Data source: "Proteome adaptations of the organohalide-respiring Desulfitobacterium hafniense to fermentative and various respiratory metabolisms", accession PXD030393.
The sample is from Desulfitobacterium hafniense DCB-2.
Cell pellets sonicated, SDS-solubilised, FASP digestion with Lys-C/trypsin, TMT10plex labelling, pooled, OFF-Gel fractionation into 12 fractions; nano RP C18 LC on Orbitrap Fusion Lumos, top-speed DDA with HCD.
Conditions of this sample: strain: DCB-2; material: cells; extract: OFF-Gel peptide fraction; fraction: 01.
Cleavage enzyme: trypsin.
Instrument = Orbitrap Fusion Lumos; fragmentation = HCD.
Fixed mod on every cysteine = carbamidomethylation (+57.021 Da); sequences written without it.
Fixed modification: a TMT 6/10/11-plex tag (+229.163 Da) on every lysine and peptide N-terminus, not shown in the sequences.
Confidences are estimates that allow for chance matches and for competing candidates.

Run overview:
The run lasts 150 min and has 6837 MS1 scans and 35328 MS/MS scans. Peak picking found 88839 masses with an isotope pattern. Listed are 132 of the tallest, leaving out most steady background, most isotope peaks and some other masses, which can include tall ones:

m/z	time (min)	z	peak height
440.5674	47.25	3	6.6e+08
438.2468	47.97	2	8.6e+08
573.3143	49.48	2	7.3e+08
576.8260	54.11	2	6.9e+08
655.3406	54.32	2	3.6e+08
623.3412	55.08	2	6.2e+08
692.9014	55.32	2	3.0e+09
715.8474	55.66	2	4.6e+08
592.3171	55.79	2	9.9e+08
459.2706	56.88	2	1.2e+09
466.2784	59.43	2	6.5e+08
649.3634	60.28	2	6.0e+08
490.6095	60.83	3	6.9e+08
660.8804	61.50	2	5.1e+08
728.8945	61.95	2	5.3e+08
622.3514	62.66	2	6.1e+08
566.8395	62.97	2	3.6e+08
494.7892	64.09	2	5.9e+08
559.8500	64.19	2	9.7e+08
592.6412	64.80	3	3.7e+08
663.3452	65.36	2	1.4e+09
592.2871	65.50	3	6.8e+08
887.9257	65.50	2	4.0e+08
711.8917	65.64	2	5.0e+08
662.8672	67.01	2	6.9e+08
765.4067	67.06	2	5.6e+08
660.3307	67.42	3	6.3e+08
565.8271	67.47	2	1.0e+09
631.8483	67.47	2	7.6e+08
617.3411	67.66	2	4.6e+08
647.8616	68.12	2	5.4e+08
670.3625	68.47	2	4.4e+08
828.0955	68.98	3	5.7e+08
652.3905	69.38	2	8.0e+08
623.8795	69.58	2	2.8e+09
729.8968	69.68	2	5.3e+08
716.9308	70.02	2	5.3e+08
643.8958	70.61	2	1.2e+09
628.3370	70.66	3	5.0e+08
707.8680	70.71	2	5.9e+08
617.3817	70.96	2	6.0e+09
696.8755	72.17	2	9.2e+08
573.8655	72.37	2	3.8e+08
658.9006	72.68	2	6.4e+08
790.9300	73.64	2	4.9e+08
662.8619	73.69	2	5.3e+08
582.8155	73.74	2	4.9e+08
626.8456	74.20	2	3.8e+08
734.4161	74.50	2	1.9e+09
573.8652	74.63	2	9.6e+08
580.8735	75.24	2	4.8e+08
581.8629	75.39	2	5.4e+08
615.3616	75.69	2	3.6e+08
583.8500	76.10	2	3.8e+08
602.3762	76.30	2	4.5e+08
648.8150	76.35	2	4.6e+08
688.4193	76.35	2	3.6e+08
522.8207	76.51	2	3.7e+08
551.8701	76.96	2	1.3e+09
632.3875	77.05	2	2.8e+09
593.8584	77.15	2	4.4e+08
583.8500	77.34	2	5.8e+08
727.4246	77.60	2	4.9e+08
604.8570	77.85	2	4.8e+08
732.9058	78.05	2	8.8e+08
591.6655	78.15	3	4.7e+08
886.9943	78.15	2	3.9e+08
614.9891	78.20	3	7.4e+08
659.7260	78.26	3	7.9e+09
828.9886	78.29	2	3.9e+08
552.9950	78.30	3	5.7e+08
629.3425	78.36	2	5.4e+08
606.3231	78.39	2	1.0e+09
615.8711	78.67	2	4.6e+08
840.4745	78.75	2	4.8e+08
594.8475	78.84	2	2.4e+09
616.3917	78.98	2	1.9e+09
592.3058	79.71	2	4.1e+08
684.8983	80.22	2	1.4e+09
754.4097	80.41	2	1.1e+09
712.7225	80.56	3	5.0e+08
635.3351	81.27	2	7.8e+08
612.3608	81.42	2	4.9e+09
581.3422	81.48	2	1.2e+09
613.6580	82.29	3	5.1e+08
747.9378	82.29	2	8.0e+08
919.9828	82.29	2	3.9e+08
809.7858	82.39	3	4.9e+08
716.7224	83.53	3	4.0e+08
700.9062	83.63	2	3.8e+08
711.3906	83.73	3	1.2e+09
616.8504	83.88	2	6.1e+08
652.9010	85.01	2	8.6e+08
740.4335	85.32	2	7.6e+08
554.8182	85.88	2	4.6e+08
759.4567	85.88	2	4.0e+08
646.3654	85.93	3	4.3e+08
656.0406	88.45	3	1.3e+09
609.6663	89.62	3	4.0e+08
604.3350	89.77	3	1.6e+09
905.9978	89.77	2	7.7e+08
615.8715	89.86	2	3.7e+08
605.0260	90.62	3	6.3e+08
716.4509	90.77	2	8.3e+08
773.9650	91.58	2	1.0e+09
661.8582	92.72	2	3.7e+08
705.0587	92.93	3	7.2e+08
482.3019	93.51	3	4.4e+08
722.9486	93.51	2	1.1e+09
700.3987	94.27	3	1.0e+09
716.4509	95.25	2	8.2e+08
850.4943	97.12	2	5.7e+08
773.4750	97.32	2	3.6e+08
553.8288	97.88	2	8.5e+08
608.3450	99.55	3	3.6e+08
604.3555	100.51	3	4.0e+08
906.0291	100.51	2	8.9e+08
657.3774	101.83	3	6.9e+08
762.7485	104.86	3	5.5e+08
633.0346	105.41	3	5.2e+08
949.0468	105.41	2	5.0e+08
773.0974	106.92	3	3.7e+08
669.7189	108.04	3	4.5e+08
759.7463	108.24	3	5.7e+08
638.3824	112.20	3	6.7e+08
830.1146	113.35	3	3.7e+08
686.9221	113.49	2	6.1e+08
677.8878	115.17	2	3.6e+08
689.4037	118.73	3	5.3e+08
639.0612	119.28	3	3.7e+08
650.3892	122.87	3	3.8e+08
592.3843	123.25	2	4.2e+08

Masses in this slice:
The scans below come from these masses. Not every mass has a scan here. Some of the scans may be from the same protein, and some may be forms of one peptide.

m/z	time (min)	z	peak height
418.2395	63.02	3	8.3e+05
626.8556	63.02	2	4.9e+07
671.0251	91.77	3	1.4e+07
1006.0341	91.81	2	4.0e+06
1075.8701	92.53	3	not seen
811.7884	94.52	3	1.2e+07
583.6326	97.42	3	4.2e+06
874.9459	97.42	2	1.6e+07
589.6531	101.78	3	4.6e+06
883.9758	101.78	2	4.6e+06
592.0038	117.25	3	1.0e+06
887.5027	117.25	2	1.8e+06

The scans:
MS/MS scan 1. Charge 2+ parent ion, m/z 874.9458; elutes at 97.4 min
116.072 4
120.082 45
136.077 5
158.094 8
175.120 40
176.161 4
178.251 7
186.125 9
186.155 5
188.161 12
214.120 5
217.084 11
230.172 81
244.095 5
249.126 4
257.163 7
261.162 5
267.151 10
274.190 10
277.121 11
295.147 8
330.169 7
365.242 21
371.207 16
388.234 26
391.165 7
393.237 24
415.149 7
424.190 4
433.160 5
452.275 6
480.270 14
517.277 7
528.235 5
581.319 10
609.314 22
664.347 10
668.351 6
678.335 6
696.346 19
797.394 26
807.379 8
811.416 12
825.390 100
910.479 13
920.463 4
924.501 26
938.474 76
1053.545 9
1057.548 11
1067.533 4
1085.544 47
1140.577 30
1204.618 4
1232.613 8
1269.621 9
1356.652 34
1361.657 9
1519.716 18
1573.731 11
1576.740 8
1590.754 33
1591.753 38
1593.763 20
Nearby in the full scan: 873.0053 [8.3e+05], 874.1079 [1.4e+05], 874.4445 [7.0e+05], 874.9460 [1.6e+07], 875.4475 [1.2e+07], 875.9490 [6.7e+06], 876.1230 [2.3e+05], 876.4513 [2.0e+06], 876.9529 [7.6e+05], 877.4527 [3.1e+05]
Ion assignments:
| m/z | ion |
|---|---|
| 825.390 | b5 |
| 230.172 | intact tag |
| 938.474 | b6 |
| 1085.544 | b7 |
| 120.082 | Imm-F |
| 175.120 | y1 |
| 1356.652 | y11 |
| 1140.577 | y9 |
| 924.501 | y7 |
| 797.394 | a5 |
| 388.234 | y3 |
| 393.237 | b1 |
| 609.314 | b3 |
| 365.242 | a1 |
| 696.346 | b4 |
| 371.207 | y3-NH3 |
| 480.270 | b2 |
| 910.479 | a6 |
| 811.416 | y6 |
| 217.084 | int(SE) |
| 1057.548 | a7 |
| 277.121 | int(FE) |
| 581.319 | a3 |
| 664.347 | y5 |
| 274.190 | y2 |
| 267.151 | int(FF-CO) |
| 1269.621 | y10 |
| 186.125 | int(NV-CO) |
| 1053.545 | y8 |
| 1361.657 | b9 |
| 1232.613 | b8 |
| 807.379 | b5-H2O |
| 158.094 | y1-NH3 |
| 295.147 | int(FF) |
| 330.169 | int(SEL) |
| 391.165 | int(FEN) |
| 257.163 | y2-NH3 |
| 517.277 | y4 |
| 452.275 | a2 |
| 678.335 | b4-H2O |
| 668.351 | a4 |
| 261.162 | int(LF) |
| 433.160 | int(SESE) |
| 214.120 | int(NV) |
| 244.095 | int(EN) |
| 136.077 | Imm-Y |
| 249.126 | int(FE-CO) |
| 1204.618 | a8 |
| 920.463 | b6-H2O |
| 1067.533 | b7-H2O |
| 424.190 | int(FFE) |
Interpretation: YSESELFFENVR
Certainty: very strong, 99%

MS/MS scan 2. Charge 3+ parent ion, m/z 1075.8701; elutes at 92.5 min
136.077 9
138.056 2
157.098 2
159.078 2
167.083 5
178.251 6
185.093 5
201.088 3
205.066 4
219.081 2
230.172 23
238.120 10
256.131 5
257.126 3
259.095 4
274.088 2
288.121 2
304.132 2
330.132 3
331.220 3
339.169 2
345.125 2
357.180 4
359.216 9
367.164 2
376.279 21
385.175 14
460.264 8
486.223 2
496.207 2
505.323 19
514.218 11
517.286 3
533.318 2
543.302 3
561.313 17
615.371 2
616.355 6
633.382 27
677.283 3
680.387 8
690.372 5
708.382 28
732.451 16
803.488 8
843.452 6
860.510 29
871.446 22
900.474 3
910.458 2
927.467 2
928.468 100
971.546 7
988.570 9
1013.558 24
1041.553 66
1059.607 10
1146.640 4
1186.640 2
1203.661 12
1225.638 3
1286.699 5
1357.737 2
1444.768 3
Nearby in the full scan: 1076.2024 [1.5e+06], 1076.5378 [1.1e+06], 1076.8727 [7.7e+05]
Ion assignments:
| m/z | ion |
|---|---|
| 928.468 | b6 |
| 1041.553 | b7 |
| 860.510 | y6 |
| 708.382 | b4 |
| 633.382 | y3 |
| 1013.558 | a7 |
| 230.172 | intact tag |
| 871.446 | b5 |
| 376.279 | y1 |
| 505.323 | y2 |
| 561.313 | b3 |
| 732.451 | y4 |
| 385.175 | int(PSAE) |
| 1203.661 | y10 |
| 514.218 | int(PSAEE) |
| 1059.607 | y8 |
| 238.120 | int(PSA-H2O) |
| 136.077 | Imm-Y |
| 359.216 | b1 |
| 988.570 | y7 |
| 680.387 | a4 |
| 803.488 | y5 |
| 460.264 | b2 |
| 971.546 | y7-NH3 |
| 843.452 | a5 |
| 616.355 | y3-NH3 |
| 1286.699 | y11-CH4SO |
| 256.131 | int(PSA) |
| 167.083 | int(PS-H2O) |
| 690.372 | b4-H2O |
| 185.093 | int(PS) |
| 259.095 | int(EE) |
| 1146.640 | y9 |
| 205.066 | int(M[Oxidation]G) |
| 357.180 | int(VQE) |
| 201.088 | int(AE) |
| 900.474 | a6 |
| 330.132 | int(AEE) |
| 1225.638 | b9 |
| 677.283 | int(PSAEEY) |
| 1444.768 | y13-CH4SO |
| 543.302 | b3-H2O |
| 331.220 | a1 |
| 257.126 | int(AQG) |
| 1186.640 | y10-NH3 |
| 159.078 | int(SA) |
| 1357.737 | y12-CH4SO |
| 910.458 | b6-H2O |
| 533.318 | a3 |
| 157.098 | int(PS-CO) |
| 615.371 | y3-H2O |
| 339.169 | int(VQE-H2O) |
| 288.121 | int(SAE) |
| 219.081 | int(AM[Oxidation]) |
Interpretation: ETTFYGIPSAEEYSAM[Oxidation]GSAQGAVQEK
Certainty: very strong, 99%

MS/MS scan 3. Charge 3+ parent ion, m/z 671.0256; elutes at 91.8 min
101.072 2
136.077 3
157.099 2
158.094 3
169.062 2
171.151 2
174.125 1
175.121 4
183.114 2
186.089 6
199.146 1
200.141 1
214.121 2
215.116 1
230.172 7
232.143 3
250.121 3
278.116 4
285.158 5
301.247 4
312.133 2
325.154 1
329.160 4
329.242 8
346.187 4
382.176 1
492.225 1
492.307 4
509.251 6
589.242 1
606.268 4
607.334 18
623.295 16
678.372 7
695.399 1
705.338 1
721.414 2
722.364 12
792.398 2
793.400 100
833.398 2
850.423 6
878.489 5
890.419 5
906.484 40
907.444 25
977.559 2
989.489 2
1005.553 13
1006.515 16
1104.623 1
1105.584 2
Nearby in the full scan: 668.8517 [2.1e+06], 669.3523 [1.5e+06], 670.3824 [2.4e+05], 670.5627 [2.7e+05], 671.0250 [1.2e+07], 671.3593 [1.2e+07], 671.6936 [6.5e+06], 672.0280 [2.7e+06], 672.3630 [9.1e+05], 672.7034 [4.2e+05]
Ion assignments:
| m/z | ion |
|---|---|
| 793.400 | b5 |
| 906.484 | b6 |
| 907.444 | y8 |
| 607.334 | b3 |
| 623.295 | y5 |
| 1006.515 | y9 |
| 1005.553 | b7 |
| 722.364 | y6 |
| 329.242 | b1 |
| 678.372 | b4 |
| 230.172 | intact tag |
| 186.089 | int(GQ) |
| 850.423 | y7 |
| 509.251 | y4 |
| 285.158 | int(VGQ) |
| 878.489 | a6 |
| 890.419 | y8-NH3 |
| 346.187 | y3 |
| 175.121 | y1 |
| 606.268 | y5-NH3 |
| 492.307 | b2 |
| 301.247 | a1 |
| 329.160 | y3-NH3 |
| 278.116 | int(NY) |
| 136.077 | Imm-Y |
| 158.094 | y1-NH3 |
| 232.143 | y2 |
| 250.121 | int(NY-CO) |
| 1105.584 | y10 |
| 833.398 | y7-NH3 |
| 989.489 | y9-NH3 |
| 214.121 | int(VN) |
| 171.151 | int(VV-CO) |
| 977.559 | a7 |
| 101.072 | Imm-Q |
| 157.099 | int(VG) |
| 492.225 | y4-NH3 |
| 215.116 | y2-NH3 |
| 199.146 | int(VV) |
| 1104.623 | b8 |
| 705.338 | y6-NH3 |
Interpretation: VYDADLVVGQVNYNGR
Certainty: very strong, 99%

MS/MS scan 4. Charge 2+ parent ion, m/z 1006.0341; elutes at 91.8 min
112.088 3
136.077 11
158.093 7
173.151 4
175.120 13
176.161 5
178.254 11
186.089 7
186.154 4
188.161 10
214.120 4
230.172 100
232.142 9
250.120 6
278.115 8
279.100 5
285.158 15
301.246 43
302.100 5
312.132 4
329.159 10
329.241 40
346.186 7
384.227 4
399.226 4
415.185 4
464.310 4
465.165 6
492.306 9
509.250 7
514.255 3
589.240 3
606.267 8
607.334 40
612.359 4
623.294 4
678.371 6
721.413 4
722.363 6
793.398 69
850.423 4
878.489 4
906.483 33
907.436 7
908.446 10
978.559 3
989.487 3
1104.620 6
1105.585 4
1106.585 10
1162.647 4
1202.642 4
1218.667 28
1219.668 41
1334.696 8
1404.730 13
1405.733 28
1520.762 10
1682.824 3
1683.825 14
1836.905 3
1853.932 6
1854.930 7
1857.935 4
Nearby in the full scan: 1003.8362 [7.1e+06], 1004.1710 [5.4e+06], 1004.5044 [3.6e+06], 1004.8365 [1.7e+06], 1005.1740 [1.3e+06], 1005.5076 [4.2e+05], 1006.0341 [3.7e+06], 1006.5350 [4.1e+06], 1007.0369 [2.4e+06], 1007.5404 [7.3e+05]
The same neutral mass as scan 3, at another charge and at about the same time. Recurring here: scan 3's y2, y3, y4, y5, y6, y7, y8 and y10.
Ion assignments:
| m/z | ion |
|---|---|
| 230.172 | intact tag |
| 793.398 | b5 |
| 301.246 | a1 |
| 1219.668 | y11 13C |
| 607.334 | b3 |
| 329.241 | b1 |
| 906.483 | b6 |
| 1218.667 | y11 |
| 285.158 | int(VGQ) |
| 1404.730 | y13 |
| 175.120 | y1 |
| 136.077 | Imm-Y |
| 329.159 | y3-NH3 |
| 492.306 | b2 |
| 232.142 | y2 |
| 278.115 | int(NY) |
| 606.267 | y5-NH3 |
| 509.250 | y4 |
| 158.093 | y1-NH3 |
| 186.089 | int(GQ) |
| 907.436 | y8 |
| 346.186 | y3 |
| 1104.620 | b8 |
| 465.165 | int(YDAD) |
| 250.120 | int(NY-CO) |
| 678.371 | b4 |
| 722.363 | y6 |
| 302.100 | int(DAD) |
| 279.100 | int(YD) |
| 464.310 | a2 |
| 1105.585 | y10 |
| 415.185 | int(DADL) |
| 214.120 | int(VN) |
| 878.489 | a6 |
| 623.294 | y5 |
| 384.227 | int(VVGQ) |
| 399.226 | int(ADLV) |
| 850.423 | y7 |
| 989.487 | y9-NH3 |
| 112.088 | Imm-R-NH3 |
| 1682.824 | y15 |
Interpretation: VYDADLVVGQVNYNGR
Certainty: very strong, 99%

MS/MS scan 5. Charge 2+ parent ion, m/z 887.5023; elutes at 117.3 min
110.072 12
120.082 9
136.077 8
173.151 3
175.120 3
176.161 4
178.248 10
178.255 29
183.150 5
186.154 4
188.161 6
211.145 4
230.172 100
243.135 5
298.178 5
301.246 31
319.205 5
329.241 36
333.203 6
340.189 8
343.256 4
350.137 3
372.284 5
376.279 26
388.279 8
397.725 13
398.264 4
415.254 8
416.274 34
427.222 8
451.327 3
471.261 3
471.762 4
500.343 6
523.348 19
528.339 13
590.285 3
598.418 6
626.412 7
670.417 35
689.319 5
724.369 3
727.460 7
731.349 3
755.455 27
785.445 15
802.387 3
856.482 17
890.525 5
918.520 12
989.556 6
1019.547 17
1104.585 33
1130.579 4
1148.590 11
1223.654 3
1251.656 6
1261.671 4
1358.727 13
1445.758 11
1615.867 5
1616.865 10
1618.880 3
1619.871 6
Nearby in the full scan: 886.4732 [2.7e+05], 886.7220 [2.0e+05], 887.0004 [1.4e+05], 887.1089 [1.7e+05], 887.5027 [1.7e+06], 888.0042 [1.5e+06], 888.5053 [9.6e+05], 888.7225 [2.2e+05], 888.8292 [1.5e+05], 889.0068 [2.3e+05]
Ion assignments:
| m/z | ion |
|---|---|
| 230.172 | intact tag |
| 329.241 | b1 |
| 670.417 | y3 |
| 416.274 | b2 |
| 1104.585 | b8 |
| 301.246 | a1 |
| 755.455 | b5 |
| 376.279 | y1 |
| 523.348 | y2 |
| 1019.547 | y6 |
| 856.482 | y5 |
| 785.445 | y4 |
| 1358.727 | y9 |
| 918.520 | b6 |
| 1148.590 | y7 |
| 1445.758 | y10 |
| 120.082 | Imm-F |
| 340.189 | int(PLE) |
| 427.222 | int(SPLE) |
| 136.077 | Imm-Y |
| 388.279 | a2 |
| 727.460 | a5 |
| 626.412 | b4 |
| 598.418 | a4 |
| 1251.656 | b9 |
| 989.556 | b7 |
| 689.319 | int(PLEYAD) |
| 243.135 | int(LE) |
| 298.178 | int(SPL) |
| 183.150 | int(PL-CO) |
| 890.525 | a6 |
| 398.264 | b2-H2O |
| 211.145 | int(PL) |
| 1130.579 | y7-H2O |
| 1261.671 | y8 |
| 350.137 | int(YAD) |
| 1223.654 | a9 |
Interpretation: VSPLEYADFFK
Certainty: very strong, 99%

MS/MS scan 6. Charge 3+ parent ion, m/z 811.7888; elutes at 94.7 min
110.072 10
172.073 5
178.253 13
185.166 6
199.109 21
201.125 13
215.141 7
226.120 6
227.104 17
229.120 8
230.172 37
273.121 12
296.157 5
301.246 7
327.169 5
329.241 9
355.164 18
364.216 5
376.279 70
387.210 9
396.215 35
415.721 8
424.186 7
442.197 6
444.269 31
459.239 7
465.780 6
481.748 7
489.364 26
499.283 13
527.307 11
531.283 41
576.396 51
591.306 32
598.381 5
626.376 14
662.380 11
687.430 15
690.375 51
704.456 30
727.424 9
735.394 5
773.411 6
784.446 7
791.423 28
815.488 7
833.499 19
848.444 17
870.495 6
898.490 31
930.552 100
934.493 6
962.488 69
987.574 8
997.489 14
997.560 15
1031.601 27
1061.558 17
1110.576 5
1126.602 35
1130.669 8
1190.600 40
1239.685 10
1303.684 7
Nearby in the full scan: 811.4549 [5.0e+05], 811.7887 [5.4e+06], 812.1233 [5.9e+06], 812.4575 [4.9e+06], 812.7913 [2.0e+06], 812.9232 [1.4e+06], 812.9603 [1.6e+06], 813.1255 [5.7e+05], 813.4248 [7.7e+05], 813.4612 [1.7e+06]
Ion assignments:
| m/z | ion |
|---|---|
| 930.552 | y6 |
| 376.279 | y1 |
| 962.488 | b7 |
| 576.396 | y3 |
| 690.375 | b4 |
| 1190.600 | b9 |
| 230.172 | intact tag |
| 1126.602 | b9-CH4SO |
| 591.306 | b3 |
| 898.490 | b7-CH4SO |
| 444.269 | b2 |
| 704.456 | y4 |
| 791.423 | b5 |
| 1031.601 | y7 |
| 489.364 | y2 |
| 199.109 | int(TP) |
| 833.499 | y5 |
| 355.164 | int(PEQ) |
| 1061.558 | b8 |
| 227.104 | int(PE) |
| 848.444 | b6 |
| 997.560 | b8-CH4SO |
| 687.430 | y4-NH3 |
| 626.376 | b4-CH4SO |
| 201.125 | int(VT) |
| 273.121 | int(TGN) |
| 527.307 | b3-CH4SO |
| 662.380 | a4 |
| 1239.685 | b10-CH4SO |
| 329.241 | b1 |
| 727.424 | b5-CH4SO |
| 229.120 | int(VE) |
| 1130.669 | y8 |
| 301.246 | a1 |
| 784.446 | b6-CH4SO |
| 815.488 | y5-H2O |
| 1303.684 | b10 |
| 773.411 | b5-H2O |
| 442.197 | int(PEQS) |
| 465.780 | y6²⁺ |
| 934.493 | a7 |
| 172.073 | int(GN) |
Interpretation: VDM[Oxidation]VTGNVELVTPEQSIK
Certainty: very strong, 99%

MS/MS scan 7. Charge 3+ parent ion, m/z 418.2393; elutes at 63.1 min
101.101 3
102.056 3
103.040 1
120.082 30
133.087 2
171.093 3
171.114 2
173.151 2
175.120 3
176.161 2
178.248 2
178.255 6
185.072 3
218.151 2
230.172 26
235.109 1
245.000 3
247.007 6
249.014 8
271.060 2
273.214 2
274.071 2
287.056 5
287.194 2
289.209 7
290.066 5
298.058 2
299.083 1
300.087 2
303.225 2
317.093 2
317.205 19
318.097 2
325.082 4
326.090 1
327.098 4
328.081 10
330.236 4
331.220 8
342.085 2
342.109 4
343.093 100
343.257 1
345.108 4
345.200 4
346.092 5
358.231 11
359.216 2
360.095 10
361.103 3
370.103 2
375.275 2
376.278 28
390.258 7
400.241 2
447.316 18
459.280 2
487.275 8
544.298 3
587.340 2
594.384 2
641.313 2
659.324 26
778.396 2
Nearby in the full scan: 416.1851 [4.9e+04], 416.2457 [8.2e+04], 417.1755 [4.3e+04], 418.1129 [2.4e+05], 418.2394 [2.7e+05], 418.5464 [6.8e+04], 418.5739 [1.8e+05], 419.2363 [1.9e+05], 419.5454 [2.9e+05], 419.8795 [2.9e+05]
Ion assignments:
| m/z | ion |
|---|---|
| 120.082 | Imm-F |
| 376.278 | y1 |
| 230.172 | intact tag |
| 659.324 | b4 |
| 447.316 | y2 |
| 358.231 | b1 |
| 487.275 | b2 |
| 330.236 | a1 |
| 544.298 | b3 |
| 102.056 | Imm-E |
| 459.280 | a2 |
| 594.384 | y3 |
| 641.313 | b4-H2O |
Interpretation: QEGDFAK
Certainty: very strong, 99%

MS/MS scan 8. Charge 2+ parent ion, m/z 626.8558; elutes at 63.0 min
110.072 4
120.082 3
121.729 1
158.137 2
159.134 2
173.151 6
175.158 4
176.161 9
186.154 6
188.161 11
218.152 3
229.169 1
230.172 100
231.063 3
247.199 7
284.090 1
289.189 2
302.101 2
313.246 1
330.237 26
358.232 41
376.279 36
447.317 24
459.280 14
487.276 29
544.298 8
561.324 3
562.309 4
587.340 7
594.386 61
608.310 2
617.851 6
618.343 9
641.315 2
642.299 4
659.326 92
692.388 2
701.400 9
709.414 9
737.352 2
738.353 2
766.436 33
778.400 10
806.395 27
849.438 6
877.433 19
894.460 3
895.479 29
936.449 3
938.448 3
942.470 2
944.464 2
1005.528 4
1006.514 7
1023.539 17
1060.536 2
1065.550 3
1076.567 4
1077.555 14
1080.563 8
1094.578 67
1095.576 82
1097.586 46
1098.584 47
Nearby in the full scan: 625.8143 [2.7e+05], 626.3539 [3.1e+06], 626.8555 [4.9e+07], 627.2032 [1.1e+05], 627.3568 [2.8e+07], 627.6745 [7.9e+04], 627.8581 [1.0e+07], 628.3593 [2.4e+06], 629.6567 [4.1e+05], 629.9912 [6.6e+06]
Same neutral mass as scan 7, at another charge and at about the same time. The peaks in common include that scan's b1, b2, b3, b4, y1, y2 and y3.
Ion assignments:
| m/z | ion |
|---|---|
| 230.172 | intact tag |
| 659.326 | b4 |
| 594.386 | y3 |
| 358.232 | b1 |
| 376.279 | y1 |
| 766.436 | y5 |
| 895.479 | y6 |
| 487.276 | b2 |
| 806.395 | b5 |
| 330.237 | a1 |
| 447.317 | y2 |
| 877.433 | b6 |
| 459.280 | a2 |
| 778.400 | a5 |
| 618.343 | parent-NH3²⁺ |
| 709.414 | y4 |
| 544.298 | b3 |
| 849.438 | a6 |
| 617.851 | parent-H2O²⁺ |
| 642.299 | b4-NH3 |
| 120.082 | Imm-F |
| 302.101 | int(EGD) |
| 692.388 | y4-NH3 |
| 641.315 | b4-H2O |
| 284.090 | int(EGD-H2O) |
Interpretation: QEGDFAK
Certainty: very strong, 99%

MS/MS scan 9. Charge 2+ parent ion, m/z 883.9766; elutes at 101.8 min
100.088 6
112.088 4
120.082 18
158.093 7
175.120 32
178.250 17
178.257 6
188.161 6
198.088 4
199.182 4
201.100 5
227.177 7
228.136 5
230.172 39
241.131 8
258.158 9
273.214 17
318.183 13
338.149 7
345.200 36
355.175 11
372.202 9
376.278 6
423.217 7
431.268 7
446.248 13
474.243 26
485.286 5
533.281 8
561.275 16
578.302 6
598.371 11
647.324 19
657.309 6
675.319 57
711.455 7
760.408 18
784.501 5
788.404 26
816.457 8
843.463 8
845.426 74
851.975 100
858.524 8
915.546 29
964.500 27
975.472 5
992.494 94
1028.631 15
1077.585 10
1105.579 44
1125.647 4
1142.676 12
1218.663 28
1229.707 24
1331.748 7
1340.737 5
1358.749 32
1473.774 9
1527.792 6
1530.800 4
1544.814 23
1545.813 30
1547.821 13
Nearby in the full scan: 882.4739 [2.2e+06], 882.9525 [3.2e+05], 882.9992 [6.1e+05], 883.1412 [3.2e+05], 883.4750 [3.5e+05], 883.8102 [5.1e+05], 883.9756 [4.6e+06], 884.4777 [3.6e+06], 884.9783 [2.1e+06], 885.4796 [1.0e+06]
Ion assignments:
| m/z | ion |
|---|---|
| 851.975 | parent-CH4SO²⁺ |
| 992.494 | b7 |
| 845.426 | b6 |
| 675.319 | b4 |
| 1105.579 | b8 |
| 230.172 | intact tag |
| 345.200 | b1 |
| 1358.749 | y12-CH4SO |
| 175.120 | y1 |
| 915.546 | y8-CH4SO |
| 1218.663 | b9 |
| 964.500 | a7 |
| 474.243 | b2 |
| 788.404 | b5 |
| 1229.707 | y11-CH4SO |
| 647.324 | a4 |
| 760.408 | a5 |
| 120.082 | Imm-F |
| 561.275 | b3 |
| 1028.631 | y9-CH4SO |
| 446.248 | a2 |
| 318.183 | int(IGF) |
| 1142.676 | y10-CH4SO |
| 598.371 | y5-CH4SO |
| 1077.585 | a8 |
| 372.202 | y3-CH4SO |
| 258.158 | y2-CH4SO |
| 858.524 | y7-CH4SO |
| 533.281 | a3 |
| 431.268 | int(IGFI) |
| 1331.748 | b10 |
| 711.455 | y6-CH4SO |
| 158.093 | y1-NH3 |
| 227.177 | int(IL) |
| 657.309 | b4-H2O |
| 228.136 | int(NI) |
| 975.472 | b7-NH3 |
| 485.286 | y4-CH4SO |
| 199.182 | int(IL-CO) |
| 112.088 | Imm-R-NH3 |
Interpretation: DESNIGFILINM[Oxidation]R
Certainty: very strong, 99%

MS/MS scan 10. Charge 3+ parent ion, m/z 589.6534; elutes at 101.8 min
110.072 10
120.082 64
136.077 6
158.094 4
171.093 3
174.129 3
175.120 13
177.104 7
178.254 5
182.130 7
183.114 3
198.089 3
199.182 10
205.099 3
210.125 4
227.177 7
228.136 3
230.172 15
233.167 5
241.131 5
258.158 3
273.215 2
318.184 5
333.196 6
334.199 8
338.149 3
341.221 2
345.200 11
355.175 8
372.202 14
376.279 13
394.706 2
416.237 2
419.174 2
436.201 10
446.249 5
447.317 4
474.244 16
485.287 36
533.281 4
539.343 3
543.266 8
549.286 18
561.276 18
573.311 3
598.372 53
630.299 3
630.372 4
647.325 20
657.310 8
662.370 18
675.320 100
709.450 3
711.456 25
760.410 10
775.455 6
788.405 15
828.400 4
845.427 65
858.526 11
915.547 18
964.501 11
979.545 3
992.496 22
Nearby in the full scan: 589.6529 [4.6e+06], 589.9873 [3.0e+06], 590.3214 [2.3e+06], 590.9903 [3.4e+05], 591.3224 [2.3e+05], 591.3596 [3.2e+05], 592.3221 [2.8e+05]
Same neutral mass as scan 9, at another charge and at about the same time. Recurring here: that scan's b1, b2, b3, b4, b5, b6, b7 and y1.
Ion assignments:
| m/z | ion |
|---|---|
| 675.320 | b4 |
| 845.427 | b6 |
| 120.082 | Imm-F |
| 598.372 | y5-CH4SO |
| 485.287 | y4-CH4SO |
| 711.456 | y6-CH4SO |
| 992.496 | b7 |
| 647.325 | a4 |
| 549.286 | y4 |
| 561.276 | b3 |
| 662.370 | y5 |
| 915.547 | y8-CH4SO |
| 474.244 | b2 |
| 788.405 | b5 |
| 230.172 | intact tag |
| 372.202 | y3-CH4SO |
| 175.120 | y1 |
| 964.501 | a7 |
| 345.200 | b1 |
| 858.526 | y7-CH4SO |
| 760.410 | a5 |
| 436.201 | y3 |
| 199.182 | int(IL-CO) |
| 543.266 | b3-H2O |
| 657.310 | b4-H2O |
| 177.104 | int(GF-CO) |
| 227.177 | int(IL) |
| 775.455 | y6 |
| 318.184 | int(IGF) |
| 446.249 | a2 |
| 828.400 | b6-NH3 |
| 533.281 | a3 |
| 158.094 | y1-NH3 |
| 205.099 | int(GF) |
| 258.158 | y2-CH4SO |
| 979.545 | y8 |
| 228.136 | int(NI) |
| 341.221 | int(LIN) |
| 419.174 | y3-NH3 |
Interpretation: DESNIGFILINM[Oxidation]R
Certainty: very strong, 99%

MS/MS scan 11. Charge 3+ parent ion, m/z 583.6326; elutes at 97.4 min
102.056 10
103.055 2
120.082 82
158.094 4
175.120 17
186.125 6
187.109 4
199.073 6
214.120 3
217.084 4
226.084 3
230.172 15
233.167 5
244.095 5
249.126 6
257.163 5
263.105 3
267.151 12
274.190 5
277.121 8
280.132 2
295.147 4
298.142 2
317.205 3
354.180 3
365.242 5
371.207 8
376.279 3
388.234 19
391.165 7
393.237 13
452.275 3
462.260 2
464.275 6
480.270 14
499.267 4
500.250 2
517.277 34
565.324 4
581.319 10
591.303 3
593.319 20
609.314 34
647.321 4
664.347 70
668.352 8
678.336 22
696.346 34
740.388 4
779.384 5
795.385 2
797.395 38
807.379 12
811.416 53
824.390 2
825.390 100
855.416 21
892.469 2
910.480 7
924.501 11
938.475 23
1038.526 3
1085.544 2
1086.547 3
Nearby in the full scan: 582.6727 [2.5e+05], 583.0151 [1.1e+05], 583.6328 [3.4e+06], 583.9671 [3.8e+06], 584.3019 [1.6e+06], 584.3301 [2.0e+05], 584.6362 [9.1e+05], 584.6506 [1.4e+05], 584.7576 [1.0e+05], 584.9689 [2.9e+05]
The same neutral mass as scan 1, in a different charge state and at about the same time. The peaks in common include scan 1's b7, y1, y2, y3, y4, y5, y6 and y7.
Ion assignments:
| m/z | ion |
|---|---|
| 825.390 | b5 |
| 120.082 | Imm-F |
| 664.347 | y5 |
| 811.416 | y6 |
| 797.395 | a5 |
| 696.346 | b4 |
| 609.314 | b3 |
| 517.277 | y4 |
| 938.475 | b6 |
| 678.336 | b4-H2O |
| 388.234 | y3 |
| 175.120 | y1 |
| 230.172 | intact tag |
| 480.270 | b2 |
| 393.237 | b1 |
| 267.151 | int(FF-CO) |
| 807.379 | b5-H2O |
| 924.501 | y7 |
| 581.319 | a3 |
| 102.056 | Imm-E |
| 668.352 | a4 |
| 371.207 | y3-NH3 |
| 277.121 | int(FE) |
| 391.165 | int(FEN) |
| 910.480 | a6 |
| 186.125 | int(NV-CO) |
| 249.126 | int(FE-CO) |
| 199.073 | int(SE-H2O) |
| 274.190 | y2 |
| 257.163 | y2-NH3 |
| 365.242 | a1 |
| 244.095 | int(EN) |
| 295.147 | int(FF) |
| 217.084 | int(SE) |
| 499.267 | y4-H2O |
| 158.094 | y1-NH3 |
| 647.321 | y5-NH3 |
| 214.120 | int(NV) |
| 591.303 | b3-H2O |
| 1086.547 | b7 13C |
| 452.275 | a2 |
| 226.084 | int(EN-H2O) |
| 462.260 | b2-H2O |
| 1085.544 | b7 |
| 500.250 | y4-NH3 |
Interpretation: YSESELFFENVR
Certainty: very strong, 99%

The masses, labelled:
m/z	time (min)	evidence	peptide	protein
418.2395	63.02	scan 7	QEGDFAK	Uncharacterized protein (B8FYG5)
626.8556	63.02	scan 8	QEGDFAK	Uncharacterized protein (B8FYG5)
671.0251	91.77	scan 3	VYDADLVVGQVNYNGR	Uncharacterized protein (B8FYG5)
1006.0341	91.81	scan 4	VYDADLVVGQVNYNGR	Uncharacterized protein (B8FYG5)
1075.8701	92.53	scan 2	ETTFYGIPSAEEYSAM[Oxidation]GSAQGAVQEK	Uncharacterized protein (B8FYG5)
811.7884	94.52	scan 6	VDM[Oxidation]VTGNVELVTPEQSIK	Uncharacterized protein (B8FYG5)
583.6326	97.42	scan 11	YSESELFFENVR	Uncharacterized protein (B8FYG5)
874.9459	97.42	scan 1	YSESELFFENVR	Uncharacterized protein (B8FYG5)
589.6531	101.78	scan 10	DESNIGFILINM[Oxidation]R	Uncharacterized protein (B8FYG5)
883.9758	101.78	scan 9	DESNIGFILINM[Oxidation]R	Uncharacterized protein (B8FYG5)
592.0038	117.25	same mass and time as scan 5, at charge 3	VSPLEYADFFK	Uncharacterized protein (B8FYG5)
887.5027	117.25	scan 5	VSPLEYADFFK	Uncharacterized protein (B8FYG5)

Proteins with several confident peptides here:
- Scans 1, 2, 3, 4, 5, 6, 7, 8, 9, 10 and 11: 7 peptides of Uncharacterized protein (Dhaf_0992, B8FYG5). These scans cover residues 106-112, 166-176, 191-220, 292-307, 350-362 and 365-390 of its 533 residues.